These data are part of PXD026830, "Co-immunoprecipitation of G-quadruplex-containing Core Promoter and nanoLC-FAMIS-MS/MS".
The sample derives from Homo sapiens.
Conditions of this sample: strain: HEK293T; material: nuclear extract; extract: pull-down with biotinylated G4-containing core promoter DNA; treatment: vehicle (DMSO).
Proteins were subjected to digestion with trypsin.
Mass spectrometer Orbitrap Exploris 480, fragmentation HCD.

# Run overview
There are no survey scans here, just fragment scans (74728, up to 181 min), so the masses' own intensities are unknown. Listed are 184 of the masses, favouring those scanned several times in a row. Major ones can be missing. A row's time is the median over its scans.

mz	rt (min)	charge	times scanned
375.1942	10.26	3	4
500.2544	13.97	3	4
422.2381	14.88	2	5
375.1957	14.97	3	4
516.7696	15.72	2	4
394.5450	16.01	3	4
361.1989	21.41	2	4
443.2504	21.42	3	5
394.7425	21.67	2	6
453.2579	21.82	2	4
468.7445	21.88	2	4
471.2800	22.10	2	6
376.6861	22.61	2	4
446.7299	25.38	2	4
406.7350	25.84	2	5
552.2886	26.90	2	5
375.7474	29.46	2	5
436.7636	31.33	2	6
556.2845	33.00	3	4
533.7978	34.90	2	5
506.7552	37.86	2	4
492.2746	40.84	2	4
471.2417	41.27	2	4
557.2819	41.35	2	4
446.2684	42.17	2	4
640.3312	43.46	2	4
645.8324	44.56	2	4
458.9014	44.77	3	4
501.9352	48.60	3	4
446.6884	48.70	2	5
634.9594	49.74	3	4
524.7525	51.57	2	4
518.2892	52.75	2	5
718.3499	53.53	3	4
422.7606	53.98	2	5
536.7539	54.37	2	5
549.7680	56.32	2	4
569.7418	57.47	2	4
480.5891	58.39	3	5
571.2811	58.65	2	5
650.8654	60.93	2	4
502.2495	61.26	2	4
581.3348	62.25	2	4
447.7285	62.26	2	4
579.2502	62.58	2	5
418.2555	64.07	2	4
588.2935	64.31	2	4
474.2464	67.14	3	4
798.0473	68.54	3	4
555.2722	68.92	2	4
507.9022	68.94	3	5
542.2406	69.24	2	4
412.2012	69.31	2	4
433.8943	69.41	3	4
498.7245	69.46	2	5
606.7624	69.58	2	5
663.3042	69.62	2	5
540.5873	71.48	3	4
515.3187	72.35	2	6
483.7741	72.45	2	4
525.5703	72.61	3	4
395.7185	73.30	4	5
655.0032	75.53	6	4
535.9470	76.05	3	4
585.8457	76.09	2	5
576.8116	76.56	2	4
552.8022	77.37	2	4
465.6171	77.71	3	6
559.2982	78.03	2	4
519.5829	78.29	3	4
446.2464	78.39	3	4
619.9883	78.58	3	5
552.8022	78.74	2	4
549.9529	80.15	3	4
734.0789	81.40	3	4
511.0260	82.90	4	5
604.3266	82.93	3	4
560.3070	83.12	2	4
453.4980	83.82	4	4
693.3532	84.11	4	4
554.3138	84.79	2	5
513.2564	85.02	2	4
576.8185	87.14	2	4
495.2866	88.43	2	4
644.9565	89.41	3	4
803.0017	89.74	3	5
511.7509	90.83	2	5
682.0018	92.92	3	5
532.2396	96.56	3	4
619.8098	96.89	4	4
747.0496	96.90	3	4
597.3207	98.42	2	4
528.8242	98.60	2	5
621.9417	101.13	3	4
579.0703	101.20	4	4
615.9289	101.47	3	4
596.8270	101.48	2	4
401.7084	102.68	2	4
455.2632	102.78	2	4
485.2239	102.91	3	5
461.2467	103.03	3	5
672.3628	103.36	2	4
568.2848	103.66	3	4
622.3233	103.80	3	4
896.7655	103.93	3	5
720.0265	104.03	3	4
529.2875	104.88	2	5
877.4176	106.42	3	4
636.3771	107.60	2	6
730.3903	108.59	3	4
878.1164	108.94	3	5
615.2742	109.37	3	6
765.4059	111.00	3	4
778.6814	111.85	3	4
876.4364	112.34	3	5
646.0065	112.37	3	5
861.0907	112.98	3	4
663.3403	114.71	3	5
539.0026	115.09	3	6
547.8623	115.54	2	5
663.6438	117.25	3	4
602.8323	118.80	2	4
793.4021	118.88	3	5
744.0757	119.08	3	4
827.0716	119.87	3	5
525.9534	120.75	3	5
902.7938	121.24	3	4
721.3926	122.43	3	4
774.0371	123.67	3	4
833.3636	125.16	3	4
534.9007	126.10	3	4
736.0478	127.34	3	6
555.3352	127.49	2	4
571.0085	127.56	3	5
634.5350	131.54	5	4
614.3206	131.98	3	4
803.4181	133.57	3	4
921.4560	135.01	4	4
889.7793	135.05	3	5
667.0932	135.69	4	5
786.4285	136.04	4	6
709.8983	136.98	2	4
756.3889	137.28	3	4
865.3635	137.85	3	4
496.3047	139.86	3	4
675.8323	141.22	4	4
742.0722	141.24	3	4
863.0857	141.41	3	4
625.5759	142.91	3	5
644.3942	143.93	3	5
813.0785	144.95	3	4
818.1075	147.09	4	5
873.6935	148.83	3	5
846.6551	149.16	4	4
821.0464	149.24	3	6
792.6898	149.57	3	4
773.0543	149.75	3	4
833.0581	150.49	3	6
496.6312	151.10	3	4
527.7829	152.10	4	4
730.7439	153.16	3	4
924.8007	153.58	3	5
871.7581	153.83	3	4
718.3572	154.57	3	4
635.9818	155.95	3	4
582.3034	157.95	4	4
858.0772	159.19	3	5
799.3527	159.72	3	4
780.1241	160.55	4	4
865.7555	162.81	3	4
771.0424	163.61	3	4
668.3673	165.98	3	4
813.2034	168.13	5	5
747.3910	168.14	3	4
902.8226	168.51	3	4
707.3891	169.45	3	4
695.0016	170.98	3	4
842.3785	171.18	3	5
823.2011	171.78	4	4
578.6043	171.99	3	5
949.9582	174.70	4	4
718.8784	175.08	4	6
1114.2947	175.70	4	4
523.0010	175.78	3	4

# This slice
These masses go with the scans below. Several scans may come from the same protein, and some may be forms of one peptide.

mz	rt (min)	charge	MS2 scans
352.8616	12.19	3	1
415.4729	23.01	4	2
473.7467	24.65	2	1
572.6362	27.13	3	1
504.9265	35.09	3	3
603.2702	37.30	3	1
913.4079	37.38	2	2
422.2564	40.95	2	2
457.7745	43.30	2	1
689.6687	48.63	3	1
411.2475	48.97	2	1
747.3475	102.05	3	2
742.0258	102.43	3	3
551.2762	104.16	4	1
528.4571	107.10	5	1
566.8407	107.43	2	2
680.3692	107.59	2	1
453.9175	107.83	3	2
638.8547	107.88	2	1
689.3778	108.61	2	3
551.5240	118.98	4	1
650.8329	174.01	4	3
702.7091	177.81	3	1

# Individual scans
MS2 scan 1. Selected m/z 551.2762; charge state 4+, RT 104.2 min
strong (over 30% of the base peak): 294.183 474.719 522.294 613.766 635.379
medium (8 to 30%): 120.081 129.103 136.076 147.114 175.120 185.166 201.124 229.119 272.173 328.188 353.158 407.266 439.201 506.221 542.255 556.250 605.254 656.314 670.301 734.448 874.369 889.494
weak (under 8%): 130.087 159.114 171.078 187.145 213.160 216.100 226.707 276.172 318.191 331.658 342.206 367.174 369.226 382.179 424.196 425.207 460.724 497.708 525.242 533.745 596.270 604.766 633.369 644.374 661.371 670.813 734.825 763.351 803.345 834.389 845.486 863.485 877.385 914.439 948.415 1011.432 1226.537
Call: NTHATTHNAYDLEVIDIFK
P(correct): 99%
From: Poly [ADP-ribose] polymerase 1 (PARP1, P09874)
Peak assignments: 147.114 [y1], 294.183 [y2], 407.266 [y3], 522.294 [y4], 635.379 [y5], 318.191 [y5++], 734.448 [y6], 863.485 [y7], 216.100 [b2], 353.158 [b3], 424.196 [b4], 525.242 [b5], 763.351 [b7], 382.179 [b7++], 877.385 [b8], 439.201 [b8++], 474.719 [b9++], 556.250 [b10++], 1226.537 [b11], 613.766 [b11++], 670.301 [b12++], 734.825 [b13++], 129.103 [y1-H2O], 130.087 [y1-NH3], 276.172 [y2-H2O], 845.486 [y7-H2O], 604.766 [b11-H2O++], 605.254 [b11-NH3++], 185.166 [int(VI-CO)], 201.124 [int(DL-CO)], 213.160 [int(VI)], 229.119 [int(DL)], 328.188 [int(VID)], 342.206 [int(LEV)], 120.081 [immonium F], 136.076 [immonium Y]

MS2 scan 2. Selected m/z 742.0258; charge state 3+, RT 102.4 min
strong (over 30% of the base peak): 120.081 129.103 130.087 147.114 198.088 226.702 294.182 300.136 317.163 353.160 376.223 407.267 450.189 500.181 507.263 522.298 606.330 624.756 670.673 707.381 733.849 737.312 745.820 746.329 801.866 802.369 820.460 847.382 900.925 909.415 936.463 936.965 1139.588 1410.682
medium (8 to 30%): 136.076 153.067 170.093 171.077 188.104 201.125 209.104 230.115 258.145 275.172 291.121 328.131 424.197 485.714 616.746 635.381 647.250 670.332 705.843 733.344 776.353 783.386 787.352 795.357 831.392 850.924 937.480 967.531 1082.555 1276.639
Compared with scan 1, this peptide measures about 21.98 Da heavier. Recurring here: that scan's b3, b4, y1, y2, y3, y4 and y5. Moved by the same mass, divided by the ion's charge: scan 1's b11++ to 624.756, b13++ to 745.820.
Call: NTHATTHNAYDLEVIDIFK and a sodium ion in place of a proton (+21.982 Da), position not fixed by the fragments
P(correct): 90%
From: Poly [ADP-ribose] polymerase 1 (PARP1, P09874)
Peak assignments: 147.114 [y1], 294.182 [y2], 407.267 [y3], 522.298 [y4], 635.381 [y5], 1276.639 [y10], 936.463 [y16++], 670.332 [y17+++], 353.160 [b3], 424.197 [b4], 624.756 [b11++], 745.820 [b13++], 795.357 [b14++], 909.415 [b16++], 129.103 [y1-H2O], 130.087 [y1-NH3], 198.088 [b2-H2O], 746.329 [b7-NH3], 737.312 [b13-NH3++], 188.104 [a2], 209.104 [int(HA)], 120.081 [immonium F], 136.076 [immonium Y], 936.965 [y16++ isotope]

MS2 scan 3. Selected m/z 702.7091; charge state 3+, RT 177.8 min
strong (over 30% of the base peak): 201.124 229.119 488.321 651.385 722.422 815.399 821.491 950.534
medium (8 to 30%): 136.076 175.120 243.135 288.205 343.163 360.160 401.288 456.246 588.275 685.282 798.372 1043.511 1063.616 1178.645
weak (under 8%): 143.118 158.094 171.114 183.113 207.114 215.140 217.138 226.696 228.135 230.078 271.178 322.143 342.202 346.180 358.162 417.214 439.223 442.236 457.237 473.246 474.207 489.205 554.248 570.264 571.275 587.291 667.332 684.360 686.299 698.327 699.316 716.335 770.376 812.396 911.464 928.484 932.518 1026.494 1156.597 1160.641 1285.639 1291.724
Call: VEMLDNLLDIEVAYSLLR
P(correct): 99%
From: Poly [ADP-ribose] polymerase 1 (PARP1, P09874)
Peak assignments: 175.120 [y1], 288.205 [y2], 401.288 [y3], 488.321 [y4], 651.385 [y5], 722.422 [y6], 821.491 [y7], 950.534 [y8], 1063.616 [y9], 1178.645 [y10], 1291.724 [y11], 229.119 [b2], 360.160 [b3], 473.246 [b4], 588.275 [b5], 815.399 [b7], 928.484 [b8], 1043.511 [b9], 1156.597 [b10], 1285.639 [b11], 158.094 [y1-NH3], 271.178 [y2-NH3], 932.518 [y8-H2O], 1160.641 [y10-H2O], 570.264 [b5-H2O], 798.372 [b7-NH3], 911.464 [b8-NH3], 1026.494 [b9-NH3], 201.124 [a2], 143.118 [int(VA-CO)], 171.114 [int(VA)], 215.140 [int(IE-CO)], 228.135 [int(NL)], 230.078 [int(DN)], 243.135 [int(IE)], 322.143 [int(AYS)], 342.202 [int(LLD)], 343.163 [int(LDN)], 358.162 [int(DIE)], 456.246 [int(LDNL)], 489.205 [int(EMLD)], 136.076 [immonium Y]

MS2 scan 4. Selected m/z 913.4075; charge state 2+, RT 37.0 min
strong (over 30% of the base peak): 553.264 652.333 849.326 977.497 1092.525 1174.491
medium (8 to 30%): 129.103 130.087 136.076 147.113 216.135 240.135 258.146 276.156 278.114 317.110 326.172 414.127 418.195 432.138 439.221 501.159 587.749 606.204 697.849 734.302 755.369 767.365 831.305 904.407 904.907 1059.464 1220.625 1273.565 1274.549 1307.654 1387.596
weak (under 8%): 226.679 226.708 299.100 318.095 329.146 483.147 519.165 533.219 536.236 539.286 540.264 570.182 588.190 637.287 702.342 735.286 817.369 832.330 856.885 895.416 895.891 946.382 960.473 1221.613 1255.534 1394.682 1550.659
Call: GGSDDSSKDPIDVNYEK
P(correct): 99%
From: Poly [ADP-ribose] polymerase 1 (PARP1, P09874)
Peak assignments: 147.113 [y1], 276.156 [y2], 439.221 [y3], 553.264 [y4], 652.333 [y5], 767.365 [y6], 977.497 [y8], 1092.525 [y9], 1220.625 [y10], 1307.654 [y11], 1394.682 [y12], 697.849 [y12++], 755.369 [y13++], 317.110 [b4], 432.138 [b5], 519.165 [b6], 606.204 [b7], 734.302 [b8], 849.326 [b9], 946.382 [b10], 1059.464 [b11], 1174.491 [b12], 587.749 [b12++], 1273.565 [b13], 637.287 [b13++], 1387.596 [b14], 1550.659 [b15], 129.103 [y1-H2O], 130.087 [y1-NH3], 258.146 [y2-H2O], 536.236 [y4-NH3], 960.473 [y8-NH3], 299.100 [b4-H2O], 414.127 [b5-H2O], 501.159 [b6-H2O], 588.190 [b7-H2O], 831.305 [b9-H2O], 1255.534 [b13-H2O], 904.407 [prec-H2O++], 904.907 [prec-NH3++], 216.135 [int(SK)], 278.114 [int(NY)], 318.095 [int(SDD)], 326.172 [int(DPI)], 329.146 [int(DVN)], 418.195 [int(DSSK)], 539.286 [int(PIDVN)], 136.076 [immonium Y]

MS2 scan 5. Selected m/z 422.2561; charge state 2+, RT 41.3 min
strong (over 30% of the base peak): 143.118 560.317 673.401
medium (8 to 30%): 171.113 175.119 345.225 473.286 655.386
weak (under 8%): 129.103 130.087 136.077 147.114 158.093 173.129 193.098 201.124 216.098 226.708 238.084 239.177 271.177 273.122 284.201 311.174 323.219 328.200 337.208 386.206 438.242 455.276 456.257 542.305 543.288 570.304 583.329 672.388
Call: GILSQGLR
P(correct): 99%
From: Poly [ADP-ribose] polymerase 1 (PARP1, P09874)
Peak assignments: 175.119 [y1], 345.225 [y3], 473.286 [y4], 560.317 [y5], 673.401 [y6], 337.208 [y6++], 171.113 [b2], 284.201 [b3], 158.093 [y1-NH3], 271.177 [y2-NH3], 328.200 [y3-NH3], 455.276 [y4-H2O], 456.257 [y4-NH3], 542.305 [y5-H2O], 543.288 [y5-NH3], 655.386 [y6-H2O], 143.118 [a2], 173.129 [int(LS-CO)], 201.124 [int(LS)], 216.098 [int(SQ)], 273.122 [int(SQG)], 386.206 [int(LSQG)]

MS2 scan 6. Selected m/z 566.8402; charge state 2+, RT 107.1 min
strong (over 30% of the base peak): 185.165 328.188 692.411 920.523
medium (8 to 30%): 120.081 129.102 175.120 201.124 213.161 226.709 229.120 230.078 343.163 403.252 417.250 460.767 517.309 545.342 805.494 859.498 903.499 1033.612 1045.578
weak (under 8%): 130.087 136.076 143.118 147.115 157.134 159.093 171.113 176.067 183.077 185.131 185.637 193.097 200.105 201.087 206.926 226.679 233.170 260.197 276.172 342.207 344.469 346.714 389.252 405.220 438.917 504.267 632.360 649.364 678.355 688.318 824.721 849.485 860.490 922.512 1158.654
Call: VIDIFKIER
P(correct): 99%
From: Poly [ADP-ribose] polymerase 1 (PARP1, P09874)
Peak assignments: 175.120 [y1], 417.250 [y3], 545.342 [y4], 692.411 [y5], 346.714 [y5++], 805.494 [y6], 403.252 [y6++], 920.523 [y7], 460.767 [y7++], 1033.612 [y8], 517.309 [y8++], 213.161 [b2], 328.188 [b3], 903.499 [y7-NH3], 185.165 [a2], 201.124 [int(ID-CO)], 229.120 [int(ID)], 276.172 [int(FK)], 120.081 [immonium F]

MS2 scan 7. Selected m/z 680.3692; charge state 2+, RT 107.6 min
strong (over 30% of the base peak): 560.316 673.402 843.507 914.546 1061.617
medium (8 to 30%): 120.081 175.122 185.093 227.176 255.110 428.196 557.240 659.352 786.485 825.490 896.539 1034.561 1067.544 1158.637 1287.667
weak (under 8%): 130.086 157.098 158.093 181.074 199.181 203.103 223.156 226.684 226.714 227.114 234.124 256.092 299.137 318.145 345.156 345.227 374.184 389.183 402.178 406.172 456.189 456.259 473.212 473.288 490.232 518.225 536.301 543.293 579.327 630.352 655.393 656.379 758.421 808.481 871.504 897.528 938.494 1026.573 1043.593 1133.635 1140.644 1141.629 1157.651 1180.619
Call: T[-18.0106]TNFAGILSQGLR
P(correct): 25%
Alternative assignments: TT[-18.0106]NFAGILSQGLR (25%)
The fragments leave the site open.
From: Poly [ADP-ribose] polymerase 1 (PARP1, P09874), if the peptide is right
Peak assignments under the best match: 175.122 [y1], 345.227 [y3], 473.288 [y4], 560.316 [y5], 673.402 [y6], 786.485 [y7], 843.507 [y8], 914.546 [y9], 1061.617 [y10], 185.093 [b2], 299.137 [b3], 158.093 [y1-NH3], 456.259 [y4-NH3], 543.293 [y5-NH3], 655.393 [y6-H2O], 656.379 [y6-NH3], 825.490 [y8-H2O], 896.539 [y9-H2O], 897.528 [y9-NH3], 1043.593 [y10-H2O], 1157.651 [y11-H2O], 1158.637 [y11-NH3], 579.327 [y11-H2O++], 630.352 [y12-NH3++], 428.196 [b4-H2O], 557.240 [b6-NH3], 157.098 [a2], 199.181 [int(IL-CO)], 227.176 [int(IL)], 120.081 [immonium F]

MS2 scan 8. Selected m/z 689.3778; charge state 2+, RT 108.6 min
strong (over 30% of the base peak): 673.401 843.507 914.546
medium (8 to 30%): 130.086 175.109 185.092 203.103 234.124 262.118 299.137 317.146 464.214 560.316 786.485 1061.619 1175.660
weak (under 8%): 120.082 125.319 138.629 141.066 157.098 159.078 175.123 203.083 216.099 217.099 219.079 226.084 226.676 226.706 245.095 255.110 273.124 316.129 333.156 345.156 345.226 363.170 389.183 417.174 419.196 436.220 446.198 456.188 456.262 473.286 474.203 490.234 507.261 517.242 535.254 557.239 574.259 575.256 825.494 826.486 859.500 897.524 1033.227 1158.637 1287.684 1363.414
Against scan 5, this peptide measures about 534.24 Da heavier. Recurring here: scan 5's y3, y4, y5 and y6.
Call: TTNFAGILSQGLR
P(correct): 99%
From: Poly [ADP-ribose] polymerase 1 (PARP1, P09874)
Peak assignments: 345.226 [y3], 473.286 [y4], 560.316 [y5], 673.401 [y6], 786.485 [y7], 843.507 [y8], 914.546 [y9], 1061.619 [y10], 1175.660 [y11], 203.103 [b2], 317.146 [b3], 464.214 [b4], 535.254 [b5], 456.262 [y4-NH3], 825.494 [y8-H2O], 826.486 [y8-NH3], 897.524 [y9-NH3], 1158.637 [y11-NH3], 185.092 [b2-H2O], 299.137 [b3-H2O], 517.242 [b5-H2O], 574.259 [b6-H2O], 175.109 [a2], 436.220 [a4], 507.261 [a5], 216.099 [int(TN)], 234.124 [int(NF-CO)], 262.118 [int(NF)], 333.156 [int(NFA)], 345.156 [int(TNF-H2O)], 363.170 [int(TNF)], 120.082 [immonium F]

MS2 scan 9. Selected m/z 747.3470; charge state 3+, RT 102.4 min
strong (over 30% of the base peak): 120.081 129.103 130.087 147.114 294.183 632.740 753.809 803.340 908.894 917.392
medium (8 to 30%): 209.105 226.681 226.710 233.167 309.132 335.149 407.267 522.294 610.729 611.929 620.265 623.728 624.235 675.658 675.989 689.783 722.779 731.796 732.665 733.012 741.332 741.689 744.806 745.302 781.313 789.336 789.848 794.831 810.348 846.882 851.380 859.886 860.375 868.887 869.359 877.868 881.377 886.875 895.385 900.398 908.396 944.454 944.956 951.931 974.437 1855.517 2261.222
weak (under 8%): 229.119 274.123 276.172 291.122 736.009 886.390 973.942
Call: NTHATTHNAYDLEVIDIFK with a calcium ion in place of two protons (+37.947 Da) (unlocalised)
P(correct): 40%
From: Poly [ADP-ribose] polymerase 1 (PARP1, P09874), if the peptide is right
Peak assignments: 147.114 [y1], 294.183 [y2], 407.267 [y3], 522.294 [y4], 944.454 [y16++], 675.658 [y17+++], 632.740 [b11++], 753.809 [b13++], 803.340 [b14++], 859.886 [b15++], 917.392 [b16++], 973.942 [b17++], 129.103 [y1-H2O], 130.087 [y1-NH3], 276.172 [y2-H2O], 335.149 [b3-H2O], 860.375 [b8-NH3], 623.728 [b11-H2O++], 624.235 [b11-NH3++], 744.806 [b13-H2O++], 745.302 [b13-NH3++], 794.831 [b14-NH3++], 851.380 [b15-NH3++], 908.396 [b16-H2O++], 908.894 [b16-NH3++], 741.689 [prec-NH3+++], 209.105 [int(HA)], 229.119 [int(EV)], 120.081 [immonium F], 675.989 [y17+++ isotope], 944.956 [y16++ isotope], 974.437 [b17++ isotope]

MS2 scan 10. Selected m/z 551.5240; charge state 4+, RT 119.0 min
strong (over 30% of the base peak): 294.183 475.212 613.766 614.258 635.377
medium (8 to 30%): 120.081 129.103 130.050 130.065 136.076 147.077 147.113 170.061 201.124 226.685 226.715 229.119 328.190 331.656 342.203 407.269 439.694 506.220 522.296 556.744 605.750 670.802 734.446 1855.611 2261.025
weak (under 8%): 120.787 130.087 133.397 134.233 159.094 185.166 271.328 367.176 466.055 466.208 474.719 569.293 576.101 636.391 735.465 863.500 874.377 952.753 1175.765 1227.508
Call: N[+0.9840]THATTHNAYDLEVIDIFK
P(correct): 50%
Alternative assignments: NTHATTHN[+0.9840]AYDLEVIDIFK (40%)
The fragments leave the site open.
From: Poly [ADP-ribose] polymerase 1 (PARP1, P09874)
Peak assignments under the best match: 147.113 [y1], 294.183 [y2], 407.269 [y3], 522.296 [y4], 635.377 [y5], 734.446 [y6], 863.500 [y7], 439.694 [b8++], 475.212 [b9++], 556.744 [b10++], 1227.508 [b11], 614.258 [b11++], 670.802 [b12++], 129.103 [y1-H2O], 130.087 [y1-NH3], 466.208 [b9-H2O++], 605.750 [b11-NH3++], 201.124 [int(DL-CO)], 229.119 [int(DL)], 328.190 [int(VID)], 342.203 [int(LEV)], 120.081 [immonium F], 136.076 [immonium Y]

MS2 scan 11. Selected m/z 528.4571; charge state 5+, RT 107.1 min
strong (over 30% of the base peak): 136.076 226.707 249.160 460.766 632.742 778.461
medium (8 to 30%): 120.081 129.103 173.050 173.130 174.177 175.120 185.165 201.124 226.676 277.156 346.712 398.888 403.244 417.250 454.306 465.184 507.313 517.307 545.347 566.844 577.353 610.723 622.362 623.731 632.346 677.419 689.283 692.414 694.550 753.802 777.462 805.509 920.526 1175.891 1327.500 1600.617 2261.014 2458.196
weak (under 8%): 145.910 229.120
Call: NTHATTHNAYDLEVIDIFKIER with a calcium ion in place of two protons (+37.947 Da); the site is not settled
P(correct): 40%
From: Poly [ADP-ribose] polymerase 1 (PARP1, P09874), if the peptide is right
Peak assignments: 175.120 [y1], 417.250 [y3], 545.347 [y4], 692.414 [y5], 346.712 [y5++], 805.509 [y6], 920.526 [y7], 460.766 [y7++], 517.307 [y8++], 566.844 [y9++], 632.742 [b11++], 689.283 [b12++], 753.802 [b13++], 622.362 [y10-H2O++], 623.731 [b11-H2O++], 201.124 [int(EV-CO)], 229.120 [int(EV)], 120.081 [immonium F], 136.076 [immonium Y]

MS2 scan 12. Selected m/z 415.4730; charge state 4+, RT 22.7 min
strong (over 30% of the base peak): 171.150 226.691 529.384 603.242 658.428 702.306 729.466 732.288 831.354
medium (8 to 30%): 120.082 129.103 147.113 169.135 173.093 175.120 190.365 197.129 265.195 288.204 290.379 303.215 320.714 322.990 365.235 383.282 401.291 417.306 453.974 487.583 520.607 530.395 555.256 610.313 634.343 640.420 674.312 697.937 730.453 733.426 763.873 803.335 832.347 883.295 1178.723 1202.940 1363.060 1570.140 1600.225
Call: VVDRDSEEAEIIRK
P(correct): 99%
From: Poly [ADP-ribose] polymerase 1 (PARP1, P09874)
Peak assignments: 147.113 [y1], 303.215 [y2], 529.384 [y4], 265.195 [y4++], 658.428 [y5], 729.466 [y6], 365.235 [y6++], 487.583 [y12+++], 520.607 [y13+++], 129.103 [y1-H2O], 640.420 [y5-H2O], 320.714 [y5-H2O++], 171.150 [a2]

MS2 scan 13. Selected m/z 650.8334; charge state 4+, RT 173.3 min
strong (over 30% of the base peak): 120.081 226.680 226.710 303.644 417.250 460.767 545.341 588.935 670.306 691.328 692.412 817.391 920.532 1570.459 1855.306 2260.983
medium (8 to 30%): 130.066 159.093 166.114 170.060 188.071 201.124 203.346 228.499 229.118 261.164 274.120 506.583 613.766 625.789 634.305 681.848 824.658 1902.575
Relative to scan 1, this peptide measures about 398.23 Da heavier. Recurring here: scan 1's b11++ and b12++. Shifted by that mass: scan 1's y1 to 545.341 (y4 here), y2 to 692.412 (y5 here), y4 to 920.532 (y7 here).
Call: NTHATTHNAYDLEVIDIFKIER
P(correct): 90%
From: Poly [ADP-ribose] polymerase 1 (PARP1, P09874)
Peak assignments: 417.250 [y3], 545.341 [y4], 692.412 [y5], 920.532 [y7], 460.767 [y7++], 613.766 [b11++], 670.306 [b12++], 120.081 [immonium F]

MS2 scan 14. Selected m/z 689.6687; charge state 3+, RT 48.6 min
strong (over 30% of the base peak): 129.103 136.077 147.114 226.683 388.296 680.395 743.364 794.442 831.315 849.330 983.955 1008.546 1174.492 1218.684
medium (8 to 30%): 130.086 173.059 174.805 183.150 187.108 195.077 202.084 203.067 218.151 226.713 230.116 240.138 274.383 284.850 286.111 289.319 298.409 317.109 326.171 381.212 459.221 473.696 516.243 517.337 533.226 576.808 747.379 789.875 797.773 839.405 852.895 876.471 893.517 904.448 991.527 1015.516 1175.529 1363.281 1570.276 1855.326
Relative to scan 4, the neutral mass is about 241.18 Da heavier. Recurring here: that scan's b4, b9, b12 and y1. Moved by the same mass: that scan's y2 to 517.337 (y4 here), y3 to 680.395 (y5 here), y4 to 794.442 (y6 here), y5 to 893.517 (y7 here), y6 to 1008.546 (y8 here).
Call: GGSDDSSKDPIDVNYEKLK
P(correct): 99%
From: Poly [ADP-ribose] polymerase 1 (PARP1, P09874)
Peak assignments: 147.114 [y1], 388.296 [y3], 517.337 [y4], 680.395 [y5], 794.442 [y6], 893.517 [y7], 1008.546 [y8], 1218.684 [y10], 202.084 [b3], 317.109 [b4], 849.330 [b9], 473.696 [b10++], 1174.492 [b12], 129.103 [y1-H2O], 130.086 [y1-NH3], 991.527 [y8-NH3], 831.315 [b9-H2O], 203.067 [int(SD)], 326.171 [int(DPI)], 136.077 [immonium Y]

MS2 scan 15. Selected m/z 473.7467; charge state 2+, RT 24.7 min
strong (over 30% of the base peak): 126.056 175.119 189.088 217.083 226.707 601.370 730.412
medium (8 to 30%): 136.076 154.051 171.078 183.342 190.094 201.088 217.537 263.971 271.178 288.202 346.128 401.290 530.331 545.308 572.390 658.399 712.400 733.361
Call: SEEAEIIR
P(correct): 99%
From: Poly [ADP-ribose] polymerase 1 (PARP1, P09874)
Peak assignments: 175.119 [y1], 288.202 [y2], 401.290 [y3], 530.331 [y4], 601.370 [y5], 730.412 [y6], 217.083 [b2], 346.128 [b3], 271.178 [y2-NH3], 712.400 [y6-H2O], 189.088 [a2], 201.088 [int(EA)], 190.094 [a2 isotope]

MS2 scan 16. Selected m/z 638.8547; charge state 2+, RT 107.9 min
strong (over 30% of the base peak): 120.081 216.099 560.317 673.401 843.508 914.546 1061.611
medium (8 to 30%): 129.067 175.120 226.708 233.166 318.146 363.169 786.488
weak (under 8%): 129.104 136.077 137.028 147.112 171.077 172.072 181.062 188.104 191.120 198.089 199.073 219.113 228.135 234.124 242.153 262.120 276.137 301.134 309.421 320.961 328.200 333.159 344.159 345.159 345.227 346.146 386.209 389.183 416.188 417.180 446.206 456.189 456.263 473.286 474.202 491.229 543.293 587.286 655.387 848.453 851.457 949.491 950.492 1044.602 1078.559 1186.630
Compared with scan 8, this peptide measures about 101.05 Da lighter. Shared peaks include that scan's y3, y4, y5, y6, y7, y8, y9 and y10. Moved by the same mass: scan 8's b3 to 216.099 (b2 here), b4 to 363.169 (b3 here).
Call: TNFAGILSQGLR
P(correct): 99%
From: Poly [ADP-ribose] polymerase 1 (PARP1, P09874)
Peak assignments: 175.120 [y1], 345.227 [y3], 473.286 [y4], 560.317 [y5], 673.401 [y6], 786.488 [y7], 843.508 [y8], 914.546 [y9], 1061.611 [y10], 216.099 [b2], 363.169 [b3], 491.229 [b5], 328.200 [y3-NH3], 456.263 [y4-NH3], 543.293 [y5-NH3], 655.387 [y6-H2O], 198.089 [b2-H2O], 199.073 [b2-NH3], 345.159 [b3-H2O], 417.180 [b4-NH3], 474.202 [b5-NH3], 587.286 [b6-NH3], 188.104 [a2], 129.067 [int(AG)], 191.120 [int(FA-CO)], 219.113 [int(FA)], 234.124 [int(NF-CO)], 242.153 [int(AGI)], 262.120 [int(NF)], 276.137 [int(FAG)], 333.159 [int(NFA)], 120.081 [immonium F]

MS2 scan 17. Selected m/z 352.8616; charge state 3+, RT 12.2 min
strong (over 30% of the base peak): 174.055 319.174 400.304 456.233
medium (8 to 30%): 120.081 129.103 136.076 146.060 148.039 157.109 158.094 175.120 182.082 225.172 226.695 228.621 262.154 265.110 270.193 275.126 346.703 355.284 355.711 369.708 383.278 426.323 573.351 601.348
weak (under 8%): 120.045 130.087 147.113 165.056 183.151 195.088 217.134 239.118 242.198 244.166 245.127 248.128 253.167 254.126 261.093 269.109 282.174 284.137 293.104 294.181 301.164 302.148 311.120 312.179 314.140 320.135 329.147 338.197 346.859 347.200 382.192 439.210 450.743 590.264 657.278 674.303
Call: RLLW[+31.9898]HGSR
P(correct): 90%
From: Poly [ADP-ribose] polymerase 1 (PARP1, P09874)
Peak assignments: 175.120 [y1], 262.154 [y2], 319.174 [y3], 456.233 [y4], 228.621 [y4++], 674.303 [y5], 450.743 [y7++], 270.193 [b2], 383.278 [b3], 601.348 [b4], 369.708 [b5++], 157.109 [y1-H2O], 158.094 [y1-NH3], 245.127 [y2-NH3], 301.164 [y3-H2O], 302.148 [y3-NH3], 439.210 [y4-NH3], 657.278 [y5-NH3], 253.167 [b2-NH3], 242.198 [a2], 355.284 [a3], 573.351 [a4], 346.859 [prec-H2O+++], 195.088 [int(HG)]

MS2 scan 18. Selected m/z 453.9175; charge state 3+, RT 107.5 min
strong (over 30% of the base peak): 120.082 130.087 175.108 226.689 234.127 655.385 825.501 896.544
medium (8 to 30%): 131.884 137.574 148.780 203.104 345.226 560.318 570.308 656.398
Call: none found

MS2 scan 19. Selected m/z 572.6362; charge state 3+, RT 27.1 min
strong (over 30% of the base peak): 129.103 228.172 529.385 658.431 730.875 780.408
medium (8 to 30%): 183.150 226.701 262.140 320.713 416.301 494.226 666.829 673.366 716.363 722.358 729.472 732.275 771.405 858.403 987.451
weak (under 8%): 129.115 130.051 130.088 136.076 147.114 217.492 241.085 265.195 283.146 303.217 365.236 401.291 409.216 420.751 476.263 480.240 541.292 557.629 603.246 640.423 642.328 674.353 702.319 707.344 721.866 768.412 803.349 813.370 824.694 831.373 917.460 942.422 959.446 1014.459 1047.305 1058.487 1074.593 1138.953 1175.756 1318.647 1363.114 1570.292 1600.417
Relative to scan 12, this peptide measures about 57.02 Da heavier. The peaks in common include scan 12's y1, y2, y4, y4++, y5, y6 and y6++.
Call: [+57.0215]-VVDRDSEEAEIIRK
P(correct): 85%
From: Poly [ADP-ribose] polymerase 1 (PARP1, P09874)
Peak assignments: 147.114 [y1], 303.217 [y2], 416.301 [y3], 529.385 [y4], 265.195 [y4++], 658.431 [y5], 729.472 [y6], 365.236 [y6++], 1074.593 [y9], 673.366 [y11++], 730.875 [y12++], 780.408 [y13++], 642.328 [b5], 858.403 [b7], 987.451 [b8], 494.226 [b8++], 1058.487 [b9], 707.344 [b12++], 130.088 [y1-NH3], 640.423 [y5-H2O], 320.713 [y5-H2O++], 420.751 [y7-H2O++], 721.866 [y12-H2O++], 722.358 [y12-NH3++], 771.405 [y13-H2O++], 129.103 [a1], 228.172 [a2], 959.446 [a8], 129.115 [immonium R]

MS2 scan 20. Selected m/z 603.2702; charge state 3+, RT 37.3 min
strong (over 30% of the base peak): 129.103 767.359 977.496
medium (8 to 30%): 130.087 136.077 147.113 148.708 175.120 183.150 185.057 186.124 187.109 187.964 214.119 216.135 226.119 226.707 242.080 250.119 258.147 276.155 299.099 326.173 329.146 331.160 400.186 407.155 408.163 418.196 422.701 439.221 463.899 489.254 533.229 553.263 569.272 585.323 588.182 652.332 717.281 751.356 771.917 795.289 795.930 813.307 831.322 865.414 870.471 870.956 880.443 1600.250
Call: GGS[-18.0106]DDSSKDPIDVNYEK
P(correct): 15%
Alternative assignments: GGSD[-18.0106]DSSKDPIDVNYEK (15%); GGSDDS[-18.0106]SKDPIDVNYEK (15%); GGSDDSS[-18.0106]KDPIDVNYEK (15%)
The fragments leave the site open.
From: Poly [ADP-ribose] polymerase 1 (PARP1, P09874), if the peptide is right
Peak assignments under the best match: 147.113 [y1], 276.155 [y2], 439.221 [y3], 553.263 [y4], 652.332 [y5], 767.359 [y6], 880.443 [y7], 977.496 [y8], 489.254 [y8++], 299.099 [b4], 831.322 [b9], 129.103 [y1-H2O], 130.087 [y1-NH3], 258.147 [y2-H2O], 813.307 [b9-H2O], 407.155 [b9-H2O++], 185.057 [int(S[-18.0106]D)], 186.124 [int(VN-CO)], 214.119 [int(VN)], 216.135 [int(SK)], 242.080 [int(GS[-18.0106]D)], 326.173 [int(DPI)], 329.146 [int(DVN)], 331.160 [int(SKD)], 418.196 [int(DSSK)], 136.077 [immonium Y]

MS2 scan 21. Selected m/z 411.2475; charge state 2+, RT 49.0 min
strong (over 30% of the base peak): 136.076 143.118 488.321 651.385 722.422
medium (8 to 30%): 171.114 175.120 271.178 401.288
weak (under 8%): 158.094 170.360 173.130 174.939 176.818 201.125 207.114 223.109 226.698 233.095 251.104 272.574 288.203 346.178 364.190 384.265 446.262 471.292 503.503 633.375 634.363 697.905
Compared with scan 3, this peptide measures about 1284.63 Da lighter. The peaks in common include scan 3's y1, y2, y3, y4, y5 and y6.
Call: VAYSLLR
P(correct): 99%
From: Poly [ADP-ribose] polymerase 1 (PARP1, P09874)
Peak assignments: 175.120 [y1], 288.203 [y2], 401.288 [y3], 488.321 [y4], 651.385 [y5], 722.422 [y6], 171.114 [b2], 158.094 [y1-NH3], 271.178 [y2-NH3], 384.265 [y3-NH3], 471.292 [y4-NH3], 633.375 [y5-H2O], 634.363 [y5-NH3], 143.118 [a2], 173.130 [int(SL-CO)], 201.125 [int(SL)], 223.109 [int(YS-CO)], 233.095 [int(YS-H2O)], 251.104 [int(YS)], 346.178 [int(YSL-H2O)], 364.190 [int(YSL)], 136.076 [immonium Y]

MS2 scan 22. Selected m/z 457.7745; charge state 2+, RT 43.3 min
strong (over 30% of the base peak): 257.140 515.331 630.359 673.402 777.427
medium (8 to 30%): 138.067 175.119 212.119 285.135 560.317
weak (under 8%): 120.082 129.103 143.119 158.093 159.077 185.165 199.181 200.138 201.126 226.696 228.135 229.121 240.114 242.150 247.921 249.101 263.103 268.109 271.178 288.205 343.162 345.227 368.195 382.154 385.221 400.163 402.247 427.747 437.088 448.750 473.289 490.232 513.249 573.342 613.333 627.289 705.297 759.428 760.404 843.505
Compared with scan 5, this peptide measures about 71.04 Da heavier. The peaks in common include that scan's y1, y3, y4, y5 and y6. Moved by the same mass: scan 5's b2 to 242.150 (b3 here).
Call: AGILSQGLR
P(correct): 99%
From: Poly [ADP-ribose] polymerase 1 (PARP1, P09874)
Peak assignments: 175.119 [y1], 288.205 [y2], 345.227 [y3], 473.289 [y4], 560.317 [y5], 673.402 [y6], 843.505 [y8], 242.150 [b3], 158.093 [y1-NH3], 271.178 [y2-NH3]

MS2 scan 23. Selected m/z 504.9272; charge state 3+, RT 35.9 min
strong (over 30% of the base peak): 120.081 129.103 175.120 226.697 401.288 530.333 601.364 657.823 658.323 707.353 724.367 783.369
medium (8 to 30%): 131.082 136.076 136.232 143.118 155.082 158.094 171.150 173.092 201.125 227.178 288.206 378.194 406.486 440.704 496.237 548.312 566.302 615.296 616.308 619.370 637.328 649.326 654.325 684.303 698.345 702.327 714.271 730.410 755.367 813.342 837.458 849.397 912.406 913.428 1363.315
Call: VVDRDS[-18.0106]EEAEIIR
P(correct): 30%
Alternative assignments: VVD[-18.0106]RDSEEAEIIR (25%); VVDRD[-18.0106]SEEAEIIR (25%); VVDRDSE[-18.0106]EAEIIR (10%)
The fragments leave the site open.
From: Poly [ADP-ribose] polymerase 1 (PARP1, P09874)
Peak assignments under the best match: 175.120 [y1], 288.206 [y2], 401.288 [y3], 530.333 [y4], 601.364 [y5], 730.410 [y6], 657.823 [y11++], 707.353 [y12++], 654.325 [b6], 783.369 [b7], 912.406 [b8], 158.094 [y1-NH3], 698.345 [y12-H2O++], 171.150 [a2], 755.367 [a7], 227.178 [int(II)], 658.323 [y11++ isotope]

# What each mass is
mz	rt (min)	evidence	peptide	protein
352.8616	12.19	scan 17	RLLW[+31.9898]HGSR	PARP1
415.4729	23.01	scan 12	VVDRDSEEAEIIRK	PARP1
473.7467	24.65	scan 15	SEEAEIIR	PARP1
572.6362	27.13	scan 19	[+57.0215]-VVDRDSEEAEIIRK	PARP1
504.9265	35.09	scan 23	VVDRDS[-18.0106]EEAEIIR (site uncertain)	PARP1
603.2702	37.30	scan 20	GGS[-18.0106]DDSSKDPIDVNYEK (only a guess)	PARP1, if the peptide is right
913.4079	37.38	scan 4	GGSDDSSKDPIDVNYEK	PARP1
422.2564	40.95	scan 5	GILSQGLR	PARP1
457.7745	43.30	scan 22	AGILSQGLR	PARP1
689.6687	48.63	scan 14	GGSDDSSKDPIDVNYEKLK	PARP1
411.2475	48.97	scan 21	VAYSLLR	PARP1
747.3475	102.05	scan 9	NTHATTHNAYDLEVIDIFK with a calcium ion in place of two protons (+37.947 Da) (unlocalised) (only a guess)	PARP1, if the peptide is right
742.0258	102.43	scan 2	NTHATTHNAYDLEVIDIFK with a sodium ion in place of a proton (+21.982 Da) (unlocalised)	PARP1
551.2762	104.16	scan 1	NTHATTHNAYDLEVIDIFK	PARP1
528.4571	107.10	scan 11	NTHATTHNAYDLEVIDIFKIER with a calcium ion in place of two protons (+37.947 Da) (unlocalised) (only a guess)	PARP1, if the peptide is right
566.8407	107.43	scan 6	VIDIFKIER	PARP1
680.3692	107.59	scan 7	T[-18.0106]TNFAGILSQGLR (only a guess)	PARP1, if the peptide is right
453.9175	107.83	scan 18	unlabelled	-
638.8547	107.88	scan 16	TNFAGILSQGLR	PARP1
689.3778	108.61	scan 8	TTNFAGILSQGLR	PARP1
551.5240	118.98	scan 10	N[+0.9840]THATTHNAYDLEVIDIFK (site uncertain)	PARP1
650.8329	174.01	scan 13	NTHATTHNAYDLEVIDIFKIER	PARP1
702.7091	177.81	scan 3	VEMLDNLLDIEVAYSLLR	PARP1

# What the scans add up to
- Scans 1, 2, 3, 4, 5, 6, 8, 10, 12, 13, 14, 15, 16, 17, 19, 21, 22 and 23: 15 peptides of Poly [ADP-ribose] polymerase 1 (PARP1, P09874). These scans cover residues 762-798, 803-816, 820-841 and 858-878 of its 1014 residues. Scans 7, 9, 11 and 20 may belong here too.